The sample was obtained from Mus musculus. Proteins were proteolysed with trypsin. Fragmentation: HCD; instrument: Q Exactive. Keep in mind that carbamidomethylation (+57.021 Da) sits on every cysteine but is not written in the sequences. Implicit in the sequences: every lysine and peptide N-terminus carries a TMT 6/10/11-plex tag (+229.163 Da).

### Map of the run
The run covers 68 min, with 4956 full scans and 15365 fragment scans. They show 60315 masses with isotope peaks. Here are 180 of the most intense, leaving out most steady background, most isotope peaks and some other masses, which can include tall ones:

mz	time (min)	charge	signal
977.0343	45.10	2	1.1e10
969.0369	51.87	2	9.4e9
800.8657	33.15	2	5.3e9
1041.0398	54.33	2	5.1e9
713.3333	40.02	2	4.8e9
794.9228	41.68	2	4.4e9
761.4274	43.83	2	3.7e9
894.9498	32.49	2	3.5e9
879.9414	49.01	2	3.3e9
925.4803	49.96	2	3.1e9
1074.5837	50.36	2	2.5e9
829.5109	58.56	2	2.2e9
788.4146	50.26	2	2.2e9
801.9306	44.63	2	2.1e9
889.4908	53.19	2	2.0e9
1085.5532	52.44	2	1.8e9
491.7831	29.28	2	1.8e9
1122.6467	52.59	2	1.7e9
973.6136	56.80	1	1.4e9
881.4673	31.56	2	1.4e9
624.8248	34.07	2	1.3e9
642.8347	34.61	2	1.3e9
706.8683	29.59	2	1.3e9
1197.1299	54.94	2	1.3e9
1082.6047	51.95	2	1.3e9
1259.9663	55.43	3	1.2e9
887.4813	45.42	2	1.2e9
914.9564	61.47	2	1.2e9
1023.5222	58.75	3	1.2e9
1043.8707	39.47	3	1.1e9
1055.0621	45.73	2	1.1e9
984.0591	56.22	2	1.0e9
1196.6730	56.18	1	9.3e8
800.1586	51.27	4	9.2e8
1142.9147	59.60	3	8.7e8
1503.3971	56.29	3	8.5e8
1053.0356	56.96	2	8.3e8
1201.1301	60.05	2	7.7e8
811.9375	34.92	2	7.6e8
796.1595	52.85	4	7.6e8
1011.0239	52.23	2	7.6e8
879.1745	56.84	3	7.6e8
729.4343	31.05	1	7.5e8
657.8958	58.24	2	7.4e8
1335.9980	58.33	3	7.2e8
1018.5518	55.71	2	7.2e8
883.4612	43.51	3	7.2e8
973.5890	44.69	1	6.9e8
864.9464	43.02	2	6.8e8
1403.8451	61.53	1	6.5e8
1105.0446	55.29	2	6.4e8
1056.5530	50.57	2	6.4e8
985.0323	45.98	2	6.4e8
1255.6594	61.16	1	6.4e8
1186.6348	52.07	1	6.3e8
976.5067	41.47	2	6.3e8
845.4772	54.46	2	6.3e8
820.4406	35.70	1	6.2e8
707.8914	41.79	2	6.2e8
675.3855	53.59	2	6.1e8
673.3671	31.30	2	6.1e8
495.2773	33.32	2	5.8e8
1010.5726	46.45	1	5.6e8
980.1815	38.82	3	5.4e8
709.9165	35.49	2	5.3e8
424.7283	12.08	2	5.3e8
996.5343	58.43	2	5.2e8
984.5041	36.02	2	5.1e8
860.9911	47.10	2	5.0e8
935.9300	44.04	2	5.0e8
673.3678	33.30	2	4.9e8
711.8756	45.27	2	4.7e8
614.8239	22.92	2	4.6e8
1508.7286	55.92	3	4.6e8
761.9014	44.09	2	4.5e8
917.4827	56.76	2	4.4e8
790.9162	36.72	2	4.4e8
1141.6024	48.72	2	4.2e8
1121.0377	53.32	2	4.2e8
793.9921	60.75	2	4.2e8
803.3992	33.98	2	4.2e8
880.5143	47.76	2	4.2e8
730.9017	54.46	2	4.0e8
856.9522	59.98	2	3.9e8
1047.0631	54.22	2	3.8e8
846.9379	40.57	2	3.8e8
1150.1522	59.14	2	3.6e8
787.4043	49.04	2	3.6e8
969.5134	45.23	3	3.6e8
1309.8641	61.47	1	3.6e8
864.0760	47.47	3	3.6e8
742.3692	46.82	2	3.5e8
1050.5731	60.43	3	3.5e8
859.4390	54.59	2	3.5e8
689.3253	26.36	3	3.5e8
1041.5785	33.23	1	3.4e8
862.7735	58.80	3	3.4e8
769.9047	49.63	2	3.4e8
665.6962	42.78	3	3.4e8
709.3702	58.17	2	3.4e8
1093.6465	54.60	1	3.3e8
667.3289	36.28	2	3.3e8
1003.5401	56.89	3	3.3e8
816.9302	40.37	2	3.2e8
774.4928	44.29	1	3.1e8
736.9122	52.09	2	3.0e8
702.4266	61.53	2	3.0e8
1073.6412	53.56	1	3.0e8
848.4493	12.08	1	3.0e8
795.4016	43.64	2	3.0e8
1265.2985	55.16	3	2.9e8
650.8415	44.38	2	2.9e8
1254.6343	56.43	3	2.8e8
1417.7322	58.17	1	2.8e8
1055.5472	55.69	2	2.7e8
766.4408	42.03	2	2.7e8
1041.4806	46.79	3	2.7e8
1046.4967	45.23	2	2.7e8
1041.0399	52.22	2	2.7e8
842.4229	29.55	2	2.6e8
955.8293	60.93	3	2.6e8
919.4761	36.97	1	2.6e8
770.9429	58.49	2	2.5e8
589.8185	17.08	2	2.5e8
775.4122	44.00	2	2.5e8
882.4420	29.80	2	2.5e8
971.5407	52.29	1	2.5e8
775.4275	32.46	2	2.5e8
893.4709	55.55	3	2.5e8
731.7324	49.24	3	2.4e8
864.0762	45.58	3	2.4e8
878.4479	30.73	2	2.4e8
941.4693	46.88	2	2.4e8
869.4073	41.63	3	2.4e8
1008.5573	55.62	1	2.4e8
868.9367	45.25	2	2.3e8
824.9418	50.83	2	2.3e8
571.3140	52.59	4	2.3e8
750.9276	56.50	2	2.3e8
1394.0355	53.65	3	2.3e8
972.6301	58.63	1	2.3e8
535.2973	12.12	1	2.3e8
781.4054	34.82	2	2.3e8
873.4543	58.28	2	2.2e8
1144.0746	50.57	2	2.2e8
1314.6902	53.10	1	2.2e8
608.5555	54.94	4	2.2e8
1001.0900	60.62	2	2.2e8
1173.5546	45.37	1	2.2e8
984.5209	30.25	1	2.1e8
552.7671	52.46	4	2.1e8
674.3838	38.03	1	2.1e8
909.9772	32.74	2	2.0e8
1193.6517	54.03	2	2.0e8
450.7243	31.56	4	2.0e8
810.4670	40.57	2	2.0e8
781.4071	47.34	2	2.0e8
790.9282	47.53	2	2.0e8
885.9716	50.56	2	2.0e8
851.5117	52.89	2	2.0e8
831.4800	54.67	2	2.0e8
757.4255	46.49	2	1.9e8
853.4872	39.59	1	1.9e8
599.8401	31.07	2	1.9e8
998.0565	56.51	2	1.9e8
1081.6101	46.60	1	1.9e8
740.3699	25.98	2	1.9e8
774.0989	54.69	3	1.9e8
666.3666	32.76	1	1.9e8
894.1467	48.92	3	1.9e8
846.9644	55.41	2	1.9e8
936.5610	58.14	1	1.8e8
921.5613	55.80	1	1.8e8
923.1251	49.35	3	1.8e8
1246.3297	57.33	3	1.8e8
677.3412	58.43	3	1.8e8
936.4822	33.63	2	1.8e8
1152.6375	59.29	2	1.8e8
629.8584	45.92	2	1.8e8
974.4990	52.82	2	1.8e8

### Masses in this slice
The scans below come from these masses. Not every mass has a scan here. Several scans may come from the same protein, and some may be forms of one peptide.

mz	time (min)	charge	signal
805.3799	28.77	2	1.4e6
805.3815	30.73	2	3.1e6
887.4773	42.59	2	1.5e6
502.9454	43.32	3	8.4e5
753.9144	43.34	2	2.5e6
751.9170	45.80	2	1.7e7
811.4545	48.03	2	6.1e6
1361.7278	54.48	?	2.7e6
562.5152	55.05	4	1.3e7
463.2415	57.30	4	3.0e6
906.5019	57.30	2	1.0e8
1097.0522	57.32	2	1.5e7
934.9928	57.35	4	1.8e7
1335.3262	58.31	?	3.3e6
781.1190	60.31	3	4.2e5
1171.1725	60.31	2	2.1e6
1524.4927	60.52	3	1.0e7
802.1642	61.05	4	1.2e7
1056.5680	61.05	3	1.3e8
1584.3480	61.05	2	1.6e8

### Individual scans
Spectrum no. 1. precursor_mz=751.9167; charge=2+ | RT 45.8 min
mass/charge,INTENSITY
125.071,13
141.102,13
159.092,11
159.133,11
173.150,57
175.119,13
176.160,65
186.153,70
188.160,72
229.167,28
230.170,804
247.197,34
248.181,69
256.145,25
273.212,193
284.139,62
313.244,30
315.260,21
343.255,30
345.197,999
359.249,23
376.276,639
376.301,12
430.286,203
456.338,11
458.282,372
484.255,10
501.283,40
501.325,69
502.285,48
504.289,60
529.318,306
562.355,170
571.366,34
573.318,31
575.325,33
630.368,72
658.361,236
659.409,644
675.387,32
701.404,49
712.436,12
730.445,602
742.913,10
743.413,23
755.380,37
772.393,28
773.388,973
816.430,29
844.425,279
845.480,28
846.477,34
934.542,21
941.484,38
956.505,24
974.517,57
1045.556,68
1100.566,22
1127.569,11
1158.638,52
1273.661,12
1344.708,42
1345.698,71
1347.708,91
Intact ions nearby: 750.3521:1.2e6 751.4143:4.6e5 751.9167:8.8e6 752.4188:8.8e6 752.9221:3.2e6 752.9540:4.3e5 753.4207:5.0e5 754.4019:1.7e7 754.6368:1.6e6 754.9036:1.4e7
Top hit: DLAEDAPWK
Est. probability: 99%
From: Filamin-C (Flnc, Q8VHX6) (or a close relative)
Explained peaks:
- 159.092: immonium W
- 230.170: cleaved tag
- 256.145: internal PW-CO
- 284.139: internal PW
- 345.197: b1
- 359.249: y1-NH3
- 376.276: y1
- 430.286: a2
- 458.282: b2
- 501.325: a3
- 529.318: b3
- 562.355: y2
- 630.368: a4
- 658.361: b4
- 659.409: y3
- 712.436: y4-H2O
- 730.445: y4
- 742.913: precursor-H2O++
- 755.380: b5-H2O
- 773.388: b5
- 816.430: a6
- 844.425: b6
- 845.480: y5
- 941.484: b7
- 956.505: y6-H2O
- 974.517: y6
- 1045.556: y7
- 1158.638: y8

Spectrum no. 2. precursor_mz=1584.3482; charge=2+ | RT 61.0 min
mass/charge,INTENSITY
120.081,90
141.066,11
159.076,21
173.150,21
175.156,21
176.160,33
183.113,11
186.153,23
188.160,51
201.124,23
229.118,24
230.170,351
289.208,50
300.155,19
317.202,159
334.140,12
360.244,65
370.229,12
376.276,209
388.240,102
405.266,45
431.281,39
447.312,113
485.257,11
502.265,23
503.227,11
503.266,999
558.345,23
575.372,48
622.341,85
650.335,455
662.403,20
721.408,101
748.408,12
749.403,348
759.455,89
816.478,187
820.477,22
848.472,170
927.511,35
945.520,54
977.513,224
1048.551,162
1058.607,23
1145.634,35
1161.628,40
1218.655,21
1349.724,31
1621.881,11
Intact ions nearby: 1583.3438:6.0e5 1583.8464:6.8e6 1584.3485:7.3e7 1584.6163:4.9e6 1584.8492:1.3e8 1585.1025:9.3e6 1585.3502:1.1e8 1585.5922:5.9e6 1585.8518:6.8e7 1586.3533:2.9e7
Top hit: SADFVVEAIGTEVGTLGFSIEGPSQAK
Est. probability: 99%
From: Filamin-C (Flnc, Q8VHX6)
Explained peaks:
- 120.081: immonium F
- 141.066: internal GT-H2O
- 159.076: internal GT
- 183.113: internal SI-H2O
- 201.124: internal SI
- 229.118: internal VE
- 230.170: cleaved tag
- 289.208: a1
- 300.155: internal VEA
- 317.202: b1
- 334.140: internal ADF
- 360.244: a2
- 370.229: b2-H2O
- 376.276: y1
- 388.240: b2
- 447.312: y2
- 485.257: b3-H2O
- 503.266: b3
- 558.345: y3-NH3
- 575.372: y3
- 622.341: a4
- 650.335: b4
- 662.403: y4
- 721.408: a5
- 749.403: b5
- 759.455: y5
- 816.478: y6
- 820.477: a6
- 848.472: b6
- 927.511: y7-H2O
- 945.520: y7
- 977.513: b7
- 1048.551: b8
- 1058.607: y8
- 1145.634: y9
- 1161.628: b9
- 1218.655: b10
- 1349.724: y11

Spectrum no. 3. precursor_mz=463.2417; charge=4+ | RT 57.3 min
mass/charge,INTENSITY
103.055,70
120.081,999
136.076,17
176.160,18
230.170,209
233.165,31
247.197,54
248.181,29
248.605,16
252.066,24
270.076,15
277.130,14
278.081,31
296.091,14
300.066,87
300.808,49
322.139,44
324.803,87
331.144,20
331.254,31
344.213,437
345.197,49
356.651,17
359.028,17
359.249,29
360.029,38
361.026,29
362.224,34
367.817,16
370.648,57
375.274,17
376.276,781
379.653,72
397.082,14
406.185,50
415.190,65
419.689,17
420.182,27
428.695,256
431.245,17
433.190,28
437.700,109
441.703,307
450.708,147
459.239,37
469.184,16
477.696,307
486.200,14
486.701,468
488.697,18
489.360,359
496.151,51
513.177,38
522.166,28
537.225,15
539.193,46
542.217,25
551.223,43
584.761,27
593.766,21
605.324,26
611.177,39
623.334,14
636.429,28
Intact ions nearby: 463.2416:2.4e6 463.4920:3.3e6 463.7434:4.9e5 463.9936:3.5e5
Top hit: DNFNVDEIFLK and a calcium ion in place of two protons (+37.947 Da), position not fixed by the fragments
Est. probability: 90%
From: Ras-related protein Rab-12 (Rab12, P35283)
Explained peaks:
- 120.081: immonium F
- 230.170: cleaved tag
- 345.197: b1
- 359.249: y1-NH3
- 376.276: y1
- 431.245: a2
- 459.239: b2
- 489.360: y2
- 636.429: y3

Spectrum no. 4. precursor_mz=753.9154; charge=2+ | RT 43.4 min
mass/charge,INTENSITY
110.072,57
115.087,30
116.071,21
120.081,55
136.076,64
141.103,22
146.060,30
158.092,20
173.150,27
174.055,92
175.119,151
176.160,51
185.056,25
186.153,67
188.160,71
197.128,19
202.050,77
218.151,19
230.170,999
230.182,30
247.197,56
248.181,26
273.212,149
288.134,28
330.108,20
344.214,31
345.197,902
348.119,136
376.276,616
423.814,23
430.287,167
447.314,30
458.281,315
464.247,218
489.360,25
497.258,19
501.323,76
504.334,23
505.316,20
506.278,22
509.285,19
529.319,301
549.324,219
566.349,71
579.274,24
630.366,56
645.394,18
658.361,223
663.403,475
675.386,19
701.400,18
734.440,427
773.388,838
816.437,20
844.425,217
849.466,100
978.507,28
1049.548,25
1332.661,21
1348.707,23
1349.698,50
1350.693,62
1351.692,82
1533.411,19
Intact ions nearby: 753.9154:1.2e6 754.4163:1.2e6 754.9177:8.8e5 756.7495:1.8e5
Against scan 1, the neutral mass is about 4.00 Da heavier. The peaks in common include that scan's b1, b2, b3, b4, b5, b6 and y1. Moved by the same mass: scan 1's y2 to 566.349, y3 to 663.403, y4 to 734.440, y5 to 849.466, y6 to 978.507.
Top hit: DLAEDAPW(+3.99)K
Est. probability: 90%
From: Filamin-C (Flnc, Q8VHX6) (or a close relative)
Explained peaks:
- 230.170: cleaved tag
- 288.134: internal PW(+3.99)
- 345.197: b1
- 376.276: y1
- 430.287: a2
- 458.281: b2
- 501.323: a3
- 529.319: b3
- 549.324: y2-NH3
- 566.349: y2
- 630.366: a4
- 645.394: y3-H2O
- 658.361: b4
- 663.403: y3
- 734.440: y4
- 773.388: b5
- 844.425: b6
- 849.466: y5
- 978.507: y6
- 1049.548: y7

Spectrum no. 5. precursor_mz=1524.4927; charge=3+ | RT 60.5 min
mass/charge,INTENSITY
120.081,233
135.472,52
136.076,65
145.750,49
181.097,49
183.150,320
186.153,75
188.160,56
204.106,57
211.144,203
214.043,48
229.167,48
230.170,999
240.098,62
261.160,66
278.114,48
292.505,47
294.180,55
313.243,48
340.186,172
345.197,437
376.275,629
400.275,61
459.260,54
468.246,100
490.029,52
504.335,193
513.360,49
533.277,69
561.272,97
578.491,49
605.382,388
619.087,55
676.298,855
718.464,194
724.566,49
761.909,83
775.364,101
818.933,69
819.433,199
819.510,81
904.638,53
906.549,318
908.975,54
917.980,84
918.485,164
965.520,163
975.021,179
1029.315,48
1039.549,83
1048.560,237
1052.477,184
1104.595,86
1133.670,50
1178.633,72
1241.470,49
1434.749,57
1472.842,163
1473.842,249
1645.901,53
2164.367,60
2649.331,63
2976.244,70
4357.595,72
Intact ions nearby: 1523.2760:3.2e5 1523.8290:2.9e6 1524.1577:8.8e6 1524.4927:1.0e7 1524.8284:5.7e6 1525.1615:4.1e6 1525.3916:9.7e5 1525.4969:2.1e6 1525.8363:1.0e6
Top hit: DSEDVYNLKN(+0.98)PTLFIFAENDTVIPLEQVSTLTQK picked at isotope +1
Est. probability: 70%
Next best: DSEDVYNLKNPTLFIFAENDTVIPLEQVSTLTQK picked at isotope +2 15%
Either deamidation, or the instrument picked a heavier isotope.
From: Carboxymethylenebutenolidase homolog (Cmbl, Q8R1G2)
Explained peaks, taking the likeliest candidate:
- 120.081: immonium F
- 136.076: immonium Y
- 183.150: internal IP-CO
- 211.144: internal IP
- 230.170: cleaved tag
- 261.160: internal LF
- 278.114: internal YN
- 340.186: internal PLE
- 345.197: b1
- 376.275: y1
- 459.260: internal PTLF
- 468.246: internal PLEQ
- 504.335: y2
- 533.277: a3
- 561.272: b3
- 605.382: y3
- 676.298: b4
- 718.464: y4
- 761.909: b9++
- 775.364: b5
- 819.433: b10++
- 819.510: y5
- 906.549: y6
- 918.485: b12++
- 975.021: b13++
- 1039.549: b14-H2O++
- 1048.560: b14++
- 1052.477: b7
- 1133.670: y8
- 1178.633: b16++
- 1434.749: b21-H2O++
- 1472.842: y11
- 1473.842: y11 isotope

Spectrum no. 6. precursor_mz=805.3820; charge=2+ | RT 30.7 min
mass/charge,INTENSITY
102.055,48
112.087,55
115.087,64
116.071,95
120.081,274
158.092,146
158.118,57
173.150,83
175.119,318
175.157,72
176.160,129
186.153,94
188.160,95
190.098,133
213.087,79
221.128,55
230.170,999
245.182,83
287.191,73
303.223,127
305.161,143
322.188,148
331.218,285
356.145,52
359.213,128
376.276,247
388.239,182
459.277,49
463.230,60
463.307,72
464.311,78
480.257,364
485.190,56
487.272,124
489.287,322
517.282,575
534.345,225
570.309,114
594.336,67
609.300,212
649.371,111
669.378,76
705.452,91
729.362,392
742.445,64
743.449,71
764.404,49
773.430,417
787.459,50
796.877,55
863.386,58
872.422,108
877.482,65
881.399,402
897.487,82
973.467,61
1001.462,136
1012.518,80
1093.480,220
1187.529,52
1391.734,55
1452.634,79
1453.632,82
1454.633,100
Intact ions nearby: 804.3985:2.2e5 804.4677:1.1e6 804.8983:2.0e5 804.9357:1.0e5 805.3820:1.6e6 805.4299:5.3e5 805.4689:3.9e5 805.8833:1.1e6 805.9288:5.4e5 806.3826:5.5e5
Top hit: TGEPDE(+14.02)EEGTFR
Est. probability: 85%
Next best: other 15%
From: Phospholemman (Fxyd1, Q9Z239)
Explained peaks:
- 102.055: immonium E
- 112.087: immonium R-NH3
- 120.081: immonium F
- 158.092: y1-NH3
- 175.119: y1
- 213.087: internal PD
- 230.170: cleaved tag
- 303.223: a1
- 305.161: y2-NH3
- 322.188: y2
- 331.218: b1
- 356.145: internal PDE(+14.02)
- 388.239: b2
- 463.230: y4-NH3
- 480.257: y4
- 485.190: internal EPDE(+14.02)
- 489.287: a3
- 517.282: b3
- 609.300: y5
- 729.362: b5
- 863.386: y7-H2O
- 872.422: b6
- 881.399: y7
- 973.467: a7
- 1001.462: b7
- 1093.480: y9
- 1187.529: b9

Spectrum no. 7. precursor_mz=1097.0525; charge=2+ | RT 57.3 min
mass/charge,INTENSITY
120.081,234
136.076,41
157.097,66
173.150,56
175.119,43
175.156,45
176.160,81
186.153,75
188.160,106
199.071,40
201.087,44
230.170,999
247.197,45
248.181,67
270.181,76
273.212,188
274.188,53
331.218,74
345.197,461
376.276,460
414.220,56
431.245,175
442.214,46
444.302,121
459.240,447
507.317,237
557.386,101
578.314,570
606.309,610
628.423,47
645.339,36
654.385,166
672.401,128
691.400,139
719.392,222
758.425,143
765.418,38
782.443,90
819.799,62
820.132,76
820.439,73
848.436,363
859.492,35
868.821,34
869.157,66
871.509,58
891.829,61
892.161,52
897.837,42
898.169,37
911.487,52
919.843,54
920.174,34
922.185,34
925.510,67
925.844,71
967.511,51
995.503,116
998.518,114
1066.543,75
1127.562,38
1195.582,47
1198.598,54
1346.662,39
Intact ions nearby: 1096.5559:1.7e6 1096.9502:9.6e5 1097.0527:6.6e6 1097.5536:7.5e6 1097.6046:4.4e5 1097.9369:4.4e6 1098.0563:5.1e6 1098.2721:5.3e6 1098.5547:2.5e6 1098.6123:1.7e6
Top hit: DNFIEFAESEQFMK
Est. probability: 99%
From: Kelch-like protein 31 (Klhl31, Q8BWA5)
Explained peaks:
- 120.081: immonium F
- 201.087: internal AE
- 230.170: cleaved tag
- 345.197: b1
- 376.276: y1
- 431.245: a2
- 442.214: b2-NH3
- 459.240: b2
- 507.317: y2
- 578.314: a3
- 606.309: b3
- 654.385: y3
- 691.400: a4
- 719.392: b4
- 765.418: y4-NH3
- 782.443: y4
- 820.439: a5
- 848.436: b5
- 911.487: y5
- 967.511: a6
- 995.503: b6
- 998.518: y6
- 1066.543: b7
- 1127.562: y7
- 1195.582: b8
- 1198.598: y8

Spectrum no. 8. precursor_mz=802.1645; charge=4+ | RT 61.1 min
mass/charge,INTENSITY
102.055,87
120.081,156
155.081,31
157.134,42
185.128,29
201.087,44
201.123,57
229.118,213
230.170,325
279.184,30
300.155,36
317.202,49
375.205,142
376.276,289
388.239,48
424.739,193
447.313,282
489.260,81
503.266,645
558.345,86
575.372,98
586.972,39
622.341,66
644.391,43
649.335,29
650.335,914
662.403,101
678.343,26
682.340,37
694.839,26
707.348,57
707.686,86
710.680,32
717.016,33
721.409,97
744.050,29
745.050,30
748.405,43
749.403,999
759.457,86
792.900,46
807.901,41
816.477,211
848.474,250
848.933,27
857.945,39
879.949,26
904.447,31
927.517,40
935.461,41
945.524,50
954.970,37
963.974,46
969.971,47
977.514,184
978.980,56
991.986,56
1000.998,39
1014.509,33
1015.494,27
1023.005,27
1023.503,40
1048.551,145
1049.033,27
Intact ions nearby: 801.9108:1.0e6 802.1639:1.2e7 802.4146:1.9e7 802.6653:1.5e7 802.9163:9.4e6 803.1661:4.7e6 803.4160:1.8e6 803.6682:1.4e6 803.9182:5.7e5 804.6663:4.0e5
Against scan 2, this peptide measures about 37.95 Da heavier. The peaks in common include scan 2's b7, b8, y1, y2, y3, y4, y5 and y6.
Top hit: SADFVVEAIGTEVGTLGFSIEGPSQAK plus a calcium ion in place of two protons (+37.947 Da), site not determined
Est. probability: 90%
From: Filamin-C (Flnc, Q8VHX6)
Explained peaks:
- 102.055: immonium E
- 120.081: immonium F
- 155.081: internal GP
- 157.134: internal AI-CO
- 185.128: internal AI
- 201.087: internal EA
- 201.123: internal SI
- 229.118: internal VE
- 230.170: cleaved tag
- 300.155: internal VEA
- 317.202: b1
- 376.276: y1
- 388.239: b2
- 447.313: y2
- 503.266: b3
- 558.345: y3-NH3
- 575.372: y3
- 622.341: a4
- 644.391: y4-H2O
- 650.335: b4
- 662.403: y4
- 721.409: a5
- 749.403: b5
- 759.457: y5
- 792.900: y13-NH3++
- 816.477: y6
- 848.474: b6
- 935.461: y16-NH3++
- 977.514: b7
- 1023.005: y18++
- 1023.503: y18++ isotope
- 1048.551: b8

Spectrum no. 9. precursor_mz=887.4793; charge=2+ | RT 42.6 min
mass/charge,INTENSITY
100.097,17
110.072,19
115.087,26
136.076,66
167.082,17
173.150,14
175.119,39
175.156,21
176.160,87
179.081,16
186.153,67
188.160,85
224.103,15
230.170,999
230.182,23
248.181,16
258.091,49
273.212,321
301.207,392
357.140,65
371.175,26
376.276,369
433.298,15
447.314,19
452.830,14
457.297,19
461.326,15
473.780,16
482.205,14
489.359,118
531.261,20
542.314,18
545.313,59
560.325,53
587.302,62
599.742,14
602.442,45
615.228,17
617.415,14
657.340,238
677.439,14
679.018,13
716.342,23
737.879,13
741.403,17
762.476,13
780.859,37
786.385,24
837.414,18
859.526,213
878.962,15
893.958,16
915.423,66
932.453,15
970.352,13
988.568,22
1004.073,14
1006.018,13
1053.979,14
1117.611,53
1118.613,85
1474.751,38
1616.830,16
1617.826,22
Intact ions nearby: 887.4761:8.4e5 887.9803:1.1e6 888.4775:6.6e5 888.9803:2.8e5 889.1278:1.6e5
Top hit: APSGN(+0.98)EEPCLLK
Est. probability: 99%
From: Filamin-C (Flnc, Q8VHX6)
Explained peaks:
- 230.170: cleaved tag
- 258.091: internal PC
- 273.212: a1
- 301.207: b1
- 357.140: internal PSGN(+0.98)
- 371.175: internal PCL
- 376.276: y1
- 457.297: a3
- 489.359: y2
- 542.314: b4
- 602.442: y3
- 615.228: internal PSGN(+0.98)EE
- 657.340: b5
- 762.476: y4
- 786.385: b6
- 859.526: y5
- 878.962: precursor-NH3++
- 915.423: b7
- 988.568: y6
- 1117.611: y7

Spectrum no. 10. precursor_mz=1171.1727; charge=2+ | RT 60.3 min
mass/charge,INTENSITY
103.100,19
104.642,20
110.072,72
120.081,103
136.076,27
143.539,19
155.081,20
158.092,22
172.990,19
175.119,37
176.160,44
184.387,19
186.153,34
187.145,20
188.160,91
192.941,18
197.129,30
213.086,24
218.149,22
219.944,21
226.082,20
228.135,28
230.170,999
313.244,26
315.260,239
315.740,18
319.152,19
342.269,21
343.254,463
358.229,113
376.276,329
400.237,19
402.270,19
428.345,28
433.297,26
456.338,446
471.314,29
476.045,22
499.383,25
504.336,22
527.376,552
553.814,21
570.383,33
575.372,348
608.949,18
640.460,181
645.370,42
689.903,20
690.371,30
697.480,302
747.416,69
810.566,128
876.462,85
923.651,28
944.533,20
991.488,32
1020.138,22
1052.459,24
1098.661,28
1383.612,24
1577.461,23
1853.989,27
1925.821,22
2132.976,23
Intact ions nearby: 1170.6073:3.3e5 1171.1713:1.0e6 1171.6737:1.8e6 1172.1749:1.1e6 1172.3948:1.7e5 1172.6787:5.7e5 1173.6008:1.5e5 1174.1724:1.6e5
Top hit: ILAIGLINEALDEGDAQK
Est. probability: 99%
From: Ras GTPase-activating-like protein IQGAP1 (Iqgap1, Q9JKF1)
Explained peaks:
- 228.135: internal IN
- 230.170: cleaved tag
- 315.260: a1
- 343.254: b1
- 376.276: y1
- 428.345: a2
- 456.338: b2
- 499.383: a3
- 504.336: y2
- 527.376: b3
- 575.372: y3
- 640.460: b4
- 697.480: b5
- 747.416: y5
- 810.566: b6
- 876.462: y6
- 923.651: b7
- 991.488: y7

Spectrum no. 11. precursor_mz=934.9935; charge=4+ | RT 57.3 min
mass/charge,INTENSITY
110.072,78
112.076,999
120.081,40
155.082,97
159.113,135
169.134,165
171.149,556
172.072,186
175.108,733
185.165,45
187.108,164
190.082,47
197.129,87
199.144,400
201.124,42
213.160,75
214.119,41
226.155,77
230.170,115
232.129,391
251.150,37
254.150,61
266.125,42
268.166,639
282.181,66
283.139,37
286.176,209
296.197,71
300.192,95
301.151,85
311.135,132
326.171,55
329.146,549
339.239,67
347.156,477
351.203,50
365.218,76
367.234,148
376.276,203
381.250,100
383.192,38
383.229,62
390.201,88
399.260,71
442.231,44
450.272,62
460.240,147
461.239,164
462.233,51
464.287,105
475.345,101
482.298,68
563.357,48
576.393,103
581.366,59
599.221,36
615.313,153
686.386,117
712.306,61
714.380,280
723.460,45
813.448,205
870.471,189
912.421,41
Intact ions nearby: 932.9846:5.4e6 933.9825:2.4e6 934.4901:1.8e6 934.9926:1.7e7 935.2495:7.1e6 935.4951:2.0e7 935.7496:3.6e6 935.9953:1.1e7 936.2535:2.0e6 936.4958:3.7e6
Top hit: CAPGVVGPVEADIDFDIIKNDNDTFTVK
Est. probability: 90%
From: Filamin-C (Flnc, Q8VHX6)
Explained peaks:
- 120.081: immonium F
- 230.170: cleaved tag
- 376.276: y1
- 390.201: b1
- 461.239: b2
- 475.345: y2
- 576.393: y3
- 615.313: b4
- 686.386: a5
- 714.380: b5
- 723.460: y4
- 813.448: b6
- 870.471: b7

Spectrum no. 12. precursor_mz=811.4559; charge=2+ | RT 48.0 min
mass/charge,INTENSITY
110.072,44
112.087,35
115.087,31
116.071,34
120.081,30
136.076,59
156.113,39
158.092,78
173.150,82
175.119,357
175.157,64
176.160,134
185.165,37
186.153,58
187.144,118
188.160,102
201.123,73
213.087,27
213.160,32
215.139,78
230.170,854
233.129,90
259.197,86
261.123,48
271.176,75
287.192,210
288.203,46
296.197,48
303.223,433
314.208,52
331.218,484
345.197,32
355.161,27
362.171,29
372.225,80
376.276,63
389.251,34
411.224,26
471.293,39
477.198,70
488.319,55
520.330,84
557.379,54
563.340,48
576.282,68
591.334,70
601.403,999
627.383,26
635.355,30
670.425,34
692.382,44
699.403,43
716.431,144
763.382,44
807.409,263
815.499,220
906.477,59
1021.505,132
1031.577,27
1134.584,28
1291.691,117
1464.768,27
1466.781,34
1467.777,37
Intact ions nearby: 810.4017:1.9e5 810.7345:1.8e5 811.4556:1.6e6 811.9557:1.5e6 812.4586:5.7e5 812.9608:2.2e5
Top hit: TPYTDVN(+0.98)IVTIR
Est. probability: 99%
From: Isocitrate dehydrogenase [NAD] subunit alpha, mitochondrial (Idh3a, Q9D6R2)
Explained peaks:
- 112.087: immonium R-NH3
- 136.076: immonium Y
- 158.092: y1-NH3
- 175.119: y1
- 185.165: internal IV-CO
- 187.144: internal TI-CO
- 201.123: internal VT
- 213.160: internal IV
- 215.139: internal TI
- 230.170: cleaved tag
- 233.129: internal PY-CO
- 261.123: internal PY
- 271.176: y2-NH3
- 288.203: y2
- 296.197: internal IVT-H2O
- 303.223: a1
- 314.208: internal IVT
- 331.218: b1
- 362.171: internal PYT
- 372.225: y3-NH3
- 389.251: y3
- 471.293: y4-NH3
- 477.198: internal PYTD
- 488.319: y4
- 563.340: a3
- 591.334: b3
- 601.403: y5
- 692.382: b4
- 699.403: y6-NH3
- 716.431: y6
- 807.409: b5
- 815.499: y7
- 906.477: b6
- 1021.505: b7
- 1031.577: y9
- 1134.584: b8
- 1291.691: y11

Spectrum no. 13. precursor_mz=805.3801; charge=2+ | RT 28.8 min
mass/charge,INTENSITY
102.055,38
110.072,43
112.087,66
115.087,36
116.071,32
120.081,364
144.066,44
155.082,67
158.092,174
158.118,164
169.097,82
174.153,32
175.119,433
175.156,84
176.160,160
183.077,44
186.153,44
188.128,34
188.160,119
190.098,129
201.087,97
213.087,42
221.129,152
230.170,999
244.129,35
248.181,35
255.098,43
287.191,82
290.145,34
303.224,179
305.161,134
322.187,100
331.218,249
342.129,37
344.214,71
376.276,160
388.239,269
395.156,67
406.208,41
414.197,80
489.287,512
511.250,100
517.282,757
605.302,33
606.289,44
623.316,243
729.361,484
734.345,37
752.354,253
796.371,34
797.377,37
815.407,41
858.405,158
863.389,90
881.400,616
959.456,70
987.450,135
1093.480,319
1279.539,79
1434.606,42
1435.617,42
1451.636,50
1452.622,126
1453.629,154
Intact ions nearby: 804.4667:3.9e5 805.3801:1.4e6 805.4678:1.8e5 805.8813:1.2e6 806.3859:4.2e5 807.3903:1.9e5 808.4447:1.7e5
The same precursor as scan 6, but 2 min earlier. A modification may sit on another residue here, which would move the fragments between the two sites. The peaks in common include that scan's b1, b2, b3, b5, y1, y2, y7 and y9.
Top hit: TGEPDEEE(+14.02)GTFR
Est. probability: 85%
Next best: other 15%
From: Phospholemman (Fxyd1, Q9Z239)
Explained peaks:
- 102.055: immonium E
- 112.087: immonium R-NH3
- 120.081: immonium F
- 158.092: y1-NH3
- 175.119: y1
- 183.077: internal E(+14.02)G-H2O
- 201.087: internal E(+14.02)G
- 213.087: internal PD
- 230.170: cleaved tag
- 303.224: a1
- 305.161: y2-NH3
- 322.187: y2
- 331.218: b1
- 342.129: internal EPD
- 388.239: b2
- 406.208: y3-NH3
- 489.287: a3
- 517.282: b3
- 605.302: y5-H2O
- 606.289: y5-NH3
- 623.316: y5
- 729.361: b5
- 734.345: y6-H2O
- 752.354: y6
- 796.371: precursor-H2O++
- 858.405: b6
- 863.389: y7-H2O
- 881.400: y7
- 959.456: a7
- 987.450: b7
- 1093.480: y9
- 1279.539: y11

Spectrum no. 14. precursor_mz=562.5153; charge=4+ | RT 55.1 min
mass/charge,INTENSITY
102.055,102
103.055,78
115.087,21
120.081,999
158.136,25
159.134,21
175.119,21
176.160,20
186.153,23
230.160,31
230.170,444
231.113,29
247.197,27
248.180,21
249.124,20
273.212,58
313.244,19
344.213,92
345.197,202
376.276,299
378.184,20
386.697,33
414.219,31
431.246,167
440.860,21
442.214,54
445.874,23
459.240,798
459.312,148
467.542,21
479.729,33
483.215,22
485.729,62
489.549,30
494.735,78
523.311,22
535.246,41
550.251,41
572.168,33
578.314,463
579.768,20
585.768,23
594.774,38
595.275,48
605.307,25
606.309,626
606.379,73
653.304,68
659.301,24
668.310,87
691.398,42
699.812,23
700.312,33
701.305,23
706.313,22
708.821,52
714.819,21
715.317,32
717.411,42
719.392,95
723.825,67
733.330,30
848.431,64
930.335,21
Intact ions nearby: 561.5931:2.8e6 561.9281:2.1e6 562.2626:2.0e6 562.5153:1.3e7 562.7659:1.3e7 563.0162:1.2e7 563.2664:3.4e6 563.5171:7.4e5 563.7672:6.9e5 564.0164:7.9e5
Compared with scan 7, the neutral mass is about 53.94 Da heavier. Shared peaks include that scan's b1, b2, b3, b4, b5 and y1.
Top hit: DNFIEFAESEQFM(+15.99)K with a calcium ion in place of two protons (+37.947 Da) (unlocalised)
Est. probability: 90%
From: Kelch-like protein 31 (Klhl31, Q8BWA5)
Explained peaks:
- 102.055: immonium E
- 120.081: immonium F
- 230.170: cleaved tag
- 345.197: b1
- 376.276: y1
- 431.246: a2
- 442.214: b2-NH3
- 459.240: b2
- 459.312: y2-CH4SO
- 483.215: y5++
- 523.311: y2
- 578.314: a3
- 606.309: b3
- 606.379: y3-CH4SO
- 668.310: y9-CH4SO++
- 691.398: a4
- 700.312: y9++
- 719.392: b4
- 848.431: b5

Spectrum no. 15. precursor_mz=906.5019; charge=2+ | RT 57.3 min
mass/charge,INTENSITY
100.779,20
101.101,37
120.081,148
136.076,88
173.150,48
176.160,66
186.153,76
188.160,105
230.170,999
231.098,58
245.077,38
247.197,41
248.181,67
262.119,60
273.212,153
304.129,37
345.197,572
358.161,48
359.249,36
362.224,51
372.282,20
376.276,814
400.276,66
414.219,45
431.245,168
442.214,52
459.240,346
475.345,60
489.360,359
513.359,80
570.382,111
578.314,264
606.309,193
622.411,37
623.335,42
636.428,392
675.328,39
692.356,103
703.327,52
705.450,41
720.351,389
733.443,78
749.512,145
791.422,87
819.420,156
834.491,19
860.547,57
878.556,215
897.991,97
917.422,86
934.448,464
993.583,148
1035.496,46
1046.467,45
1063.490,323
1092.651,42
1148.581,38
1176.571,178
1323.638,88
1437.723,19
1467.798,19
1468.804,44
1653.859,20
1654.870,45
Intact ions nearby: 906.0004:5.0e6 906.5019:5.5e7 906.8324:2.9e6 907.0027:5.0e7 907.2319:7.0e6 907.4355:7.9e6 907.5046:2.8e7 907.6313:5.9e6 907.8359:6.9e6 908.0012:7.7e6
Against scan 3, this peptide measures about 37.95 Da lighter. Shared peaks include that scan's b1, b2, y1, y2 and y3.
Top hit: DNFNVDEIFLK
Est. probability: 99%
From: Ras-related protein Rab-12 (Rab12, P35283)
Explained peaks:
- 120.081: immonium F
- 230.170: cleaved tag
- 245.077: internal DE
- 262.119: internal NF
- 345.197: b1
- 358.161: internal DEI
- 359.249: y1-NH3
- 376.276: y1
- 431.245: a2
- 442.214: b2-NH3
- 459.240: b2
- 489.360: y2
- 578.314: a3
- 606.309: b3
- 636.428: y3
- 692.356: a4
- 703.327: b4-NH3
- 720.351: b4
- 749.512: y4
- 791.422: a5
- 819.420: b5
- 860.547: y5-H2O
- 878.556: y5
- 897.991: precursor-NH3++
- 917.422: b6-NH3
- 934.448: b6
- 993.583: y6
- 1035.496: a7
- 1046.467: b7-NH3
- 1063.490: b7
- 1092.651: y7
- 1148.581: a8
- 1176.571: b8
- 1323.638: b9
- 1467.798: y10

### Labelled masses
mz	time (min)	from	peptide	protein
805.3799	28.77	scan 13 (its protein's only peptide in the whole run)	TGEPDEEE(+14.02)GTFR	Fxyd1 (rests on one peptide)
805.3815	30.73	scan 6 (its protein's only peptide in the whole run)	TGEPDE(+14.02)EEGTFR	Fxyd1 (rests on one peptide)
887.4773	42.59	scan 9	APSGN(+0.98)EEPCLLK	Flnc
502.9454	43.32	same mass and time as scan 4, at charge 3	DLAEDAPW(+3.99)K	Flnc (or a close relative)
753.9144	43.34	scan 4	DLAEDAPW(+3.99)K	Flnc (or a close relative)
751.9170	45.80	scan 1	DLAEDAPWK	Flnc (or a close relative)
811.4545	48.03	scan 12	TPYTDVN(+0.98)IVTIR	Idh3a
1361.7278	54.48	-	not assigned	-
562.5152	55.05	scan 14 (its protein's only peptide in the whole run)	DNFIEFAESEQFM(+15.99)K with a calcium ion in place of two protons (+37.947 Da); the site is not settled	Klhl31 (rests on one peptide)
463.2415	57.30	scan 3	DNFNVDEIFLK and a calcium ion in place of two protons (+37.947 Da), position not fixed by the fragments	Rab12
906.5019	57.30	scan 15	DNFNVDEIFLK	Rab12
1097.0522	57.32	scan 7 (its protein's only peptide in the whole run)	DNFIEFAESEQFMK	Klhl31 (rests on one peptide)
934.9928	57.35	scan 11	CAPGVVGPVEADIDFDIIKNDNDTFTVK	Flnc
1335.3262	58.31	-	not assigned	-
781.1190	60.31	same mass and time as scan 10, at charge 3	ILAIGLINEALDEGDAQK	Iqgap1
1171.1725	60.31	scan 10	ILAIGLINEALDEGDAQK	Iqgap1
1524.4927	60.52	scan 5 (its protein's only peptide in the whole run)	DSEDVYNLKN(+0.98)PTLFIFAENDTVIPLEQVSTLTQK picked at isotope +1 (uncertain)	Cmbl (rests on one peptide)
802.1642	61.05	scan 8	SADFVVEAIGTEVGTLGFSIEGPSQAK plus a calcium ion in place of two protons (+37.947 Da), site not determined	Flnc
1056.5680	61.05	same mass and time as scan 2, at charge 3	SADFVVEAIGTEVGTLGFSIEGPSQAK	Flnc
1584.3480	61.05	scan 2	SADFVVEAIGTEVGTLGFSIEGPSQAK	Flnc

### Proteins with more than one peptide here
- Scans 1, 2, 4, 8, 9 and 11: 4 peptides of Filamin-C (Flnc, Q8VHX6). These scans cover residues 28-36, 590-616, 806-833 and 1984-1995 of its 2726 residues. 1 of the peptides could also come from a close relative.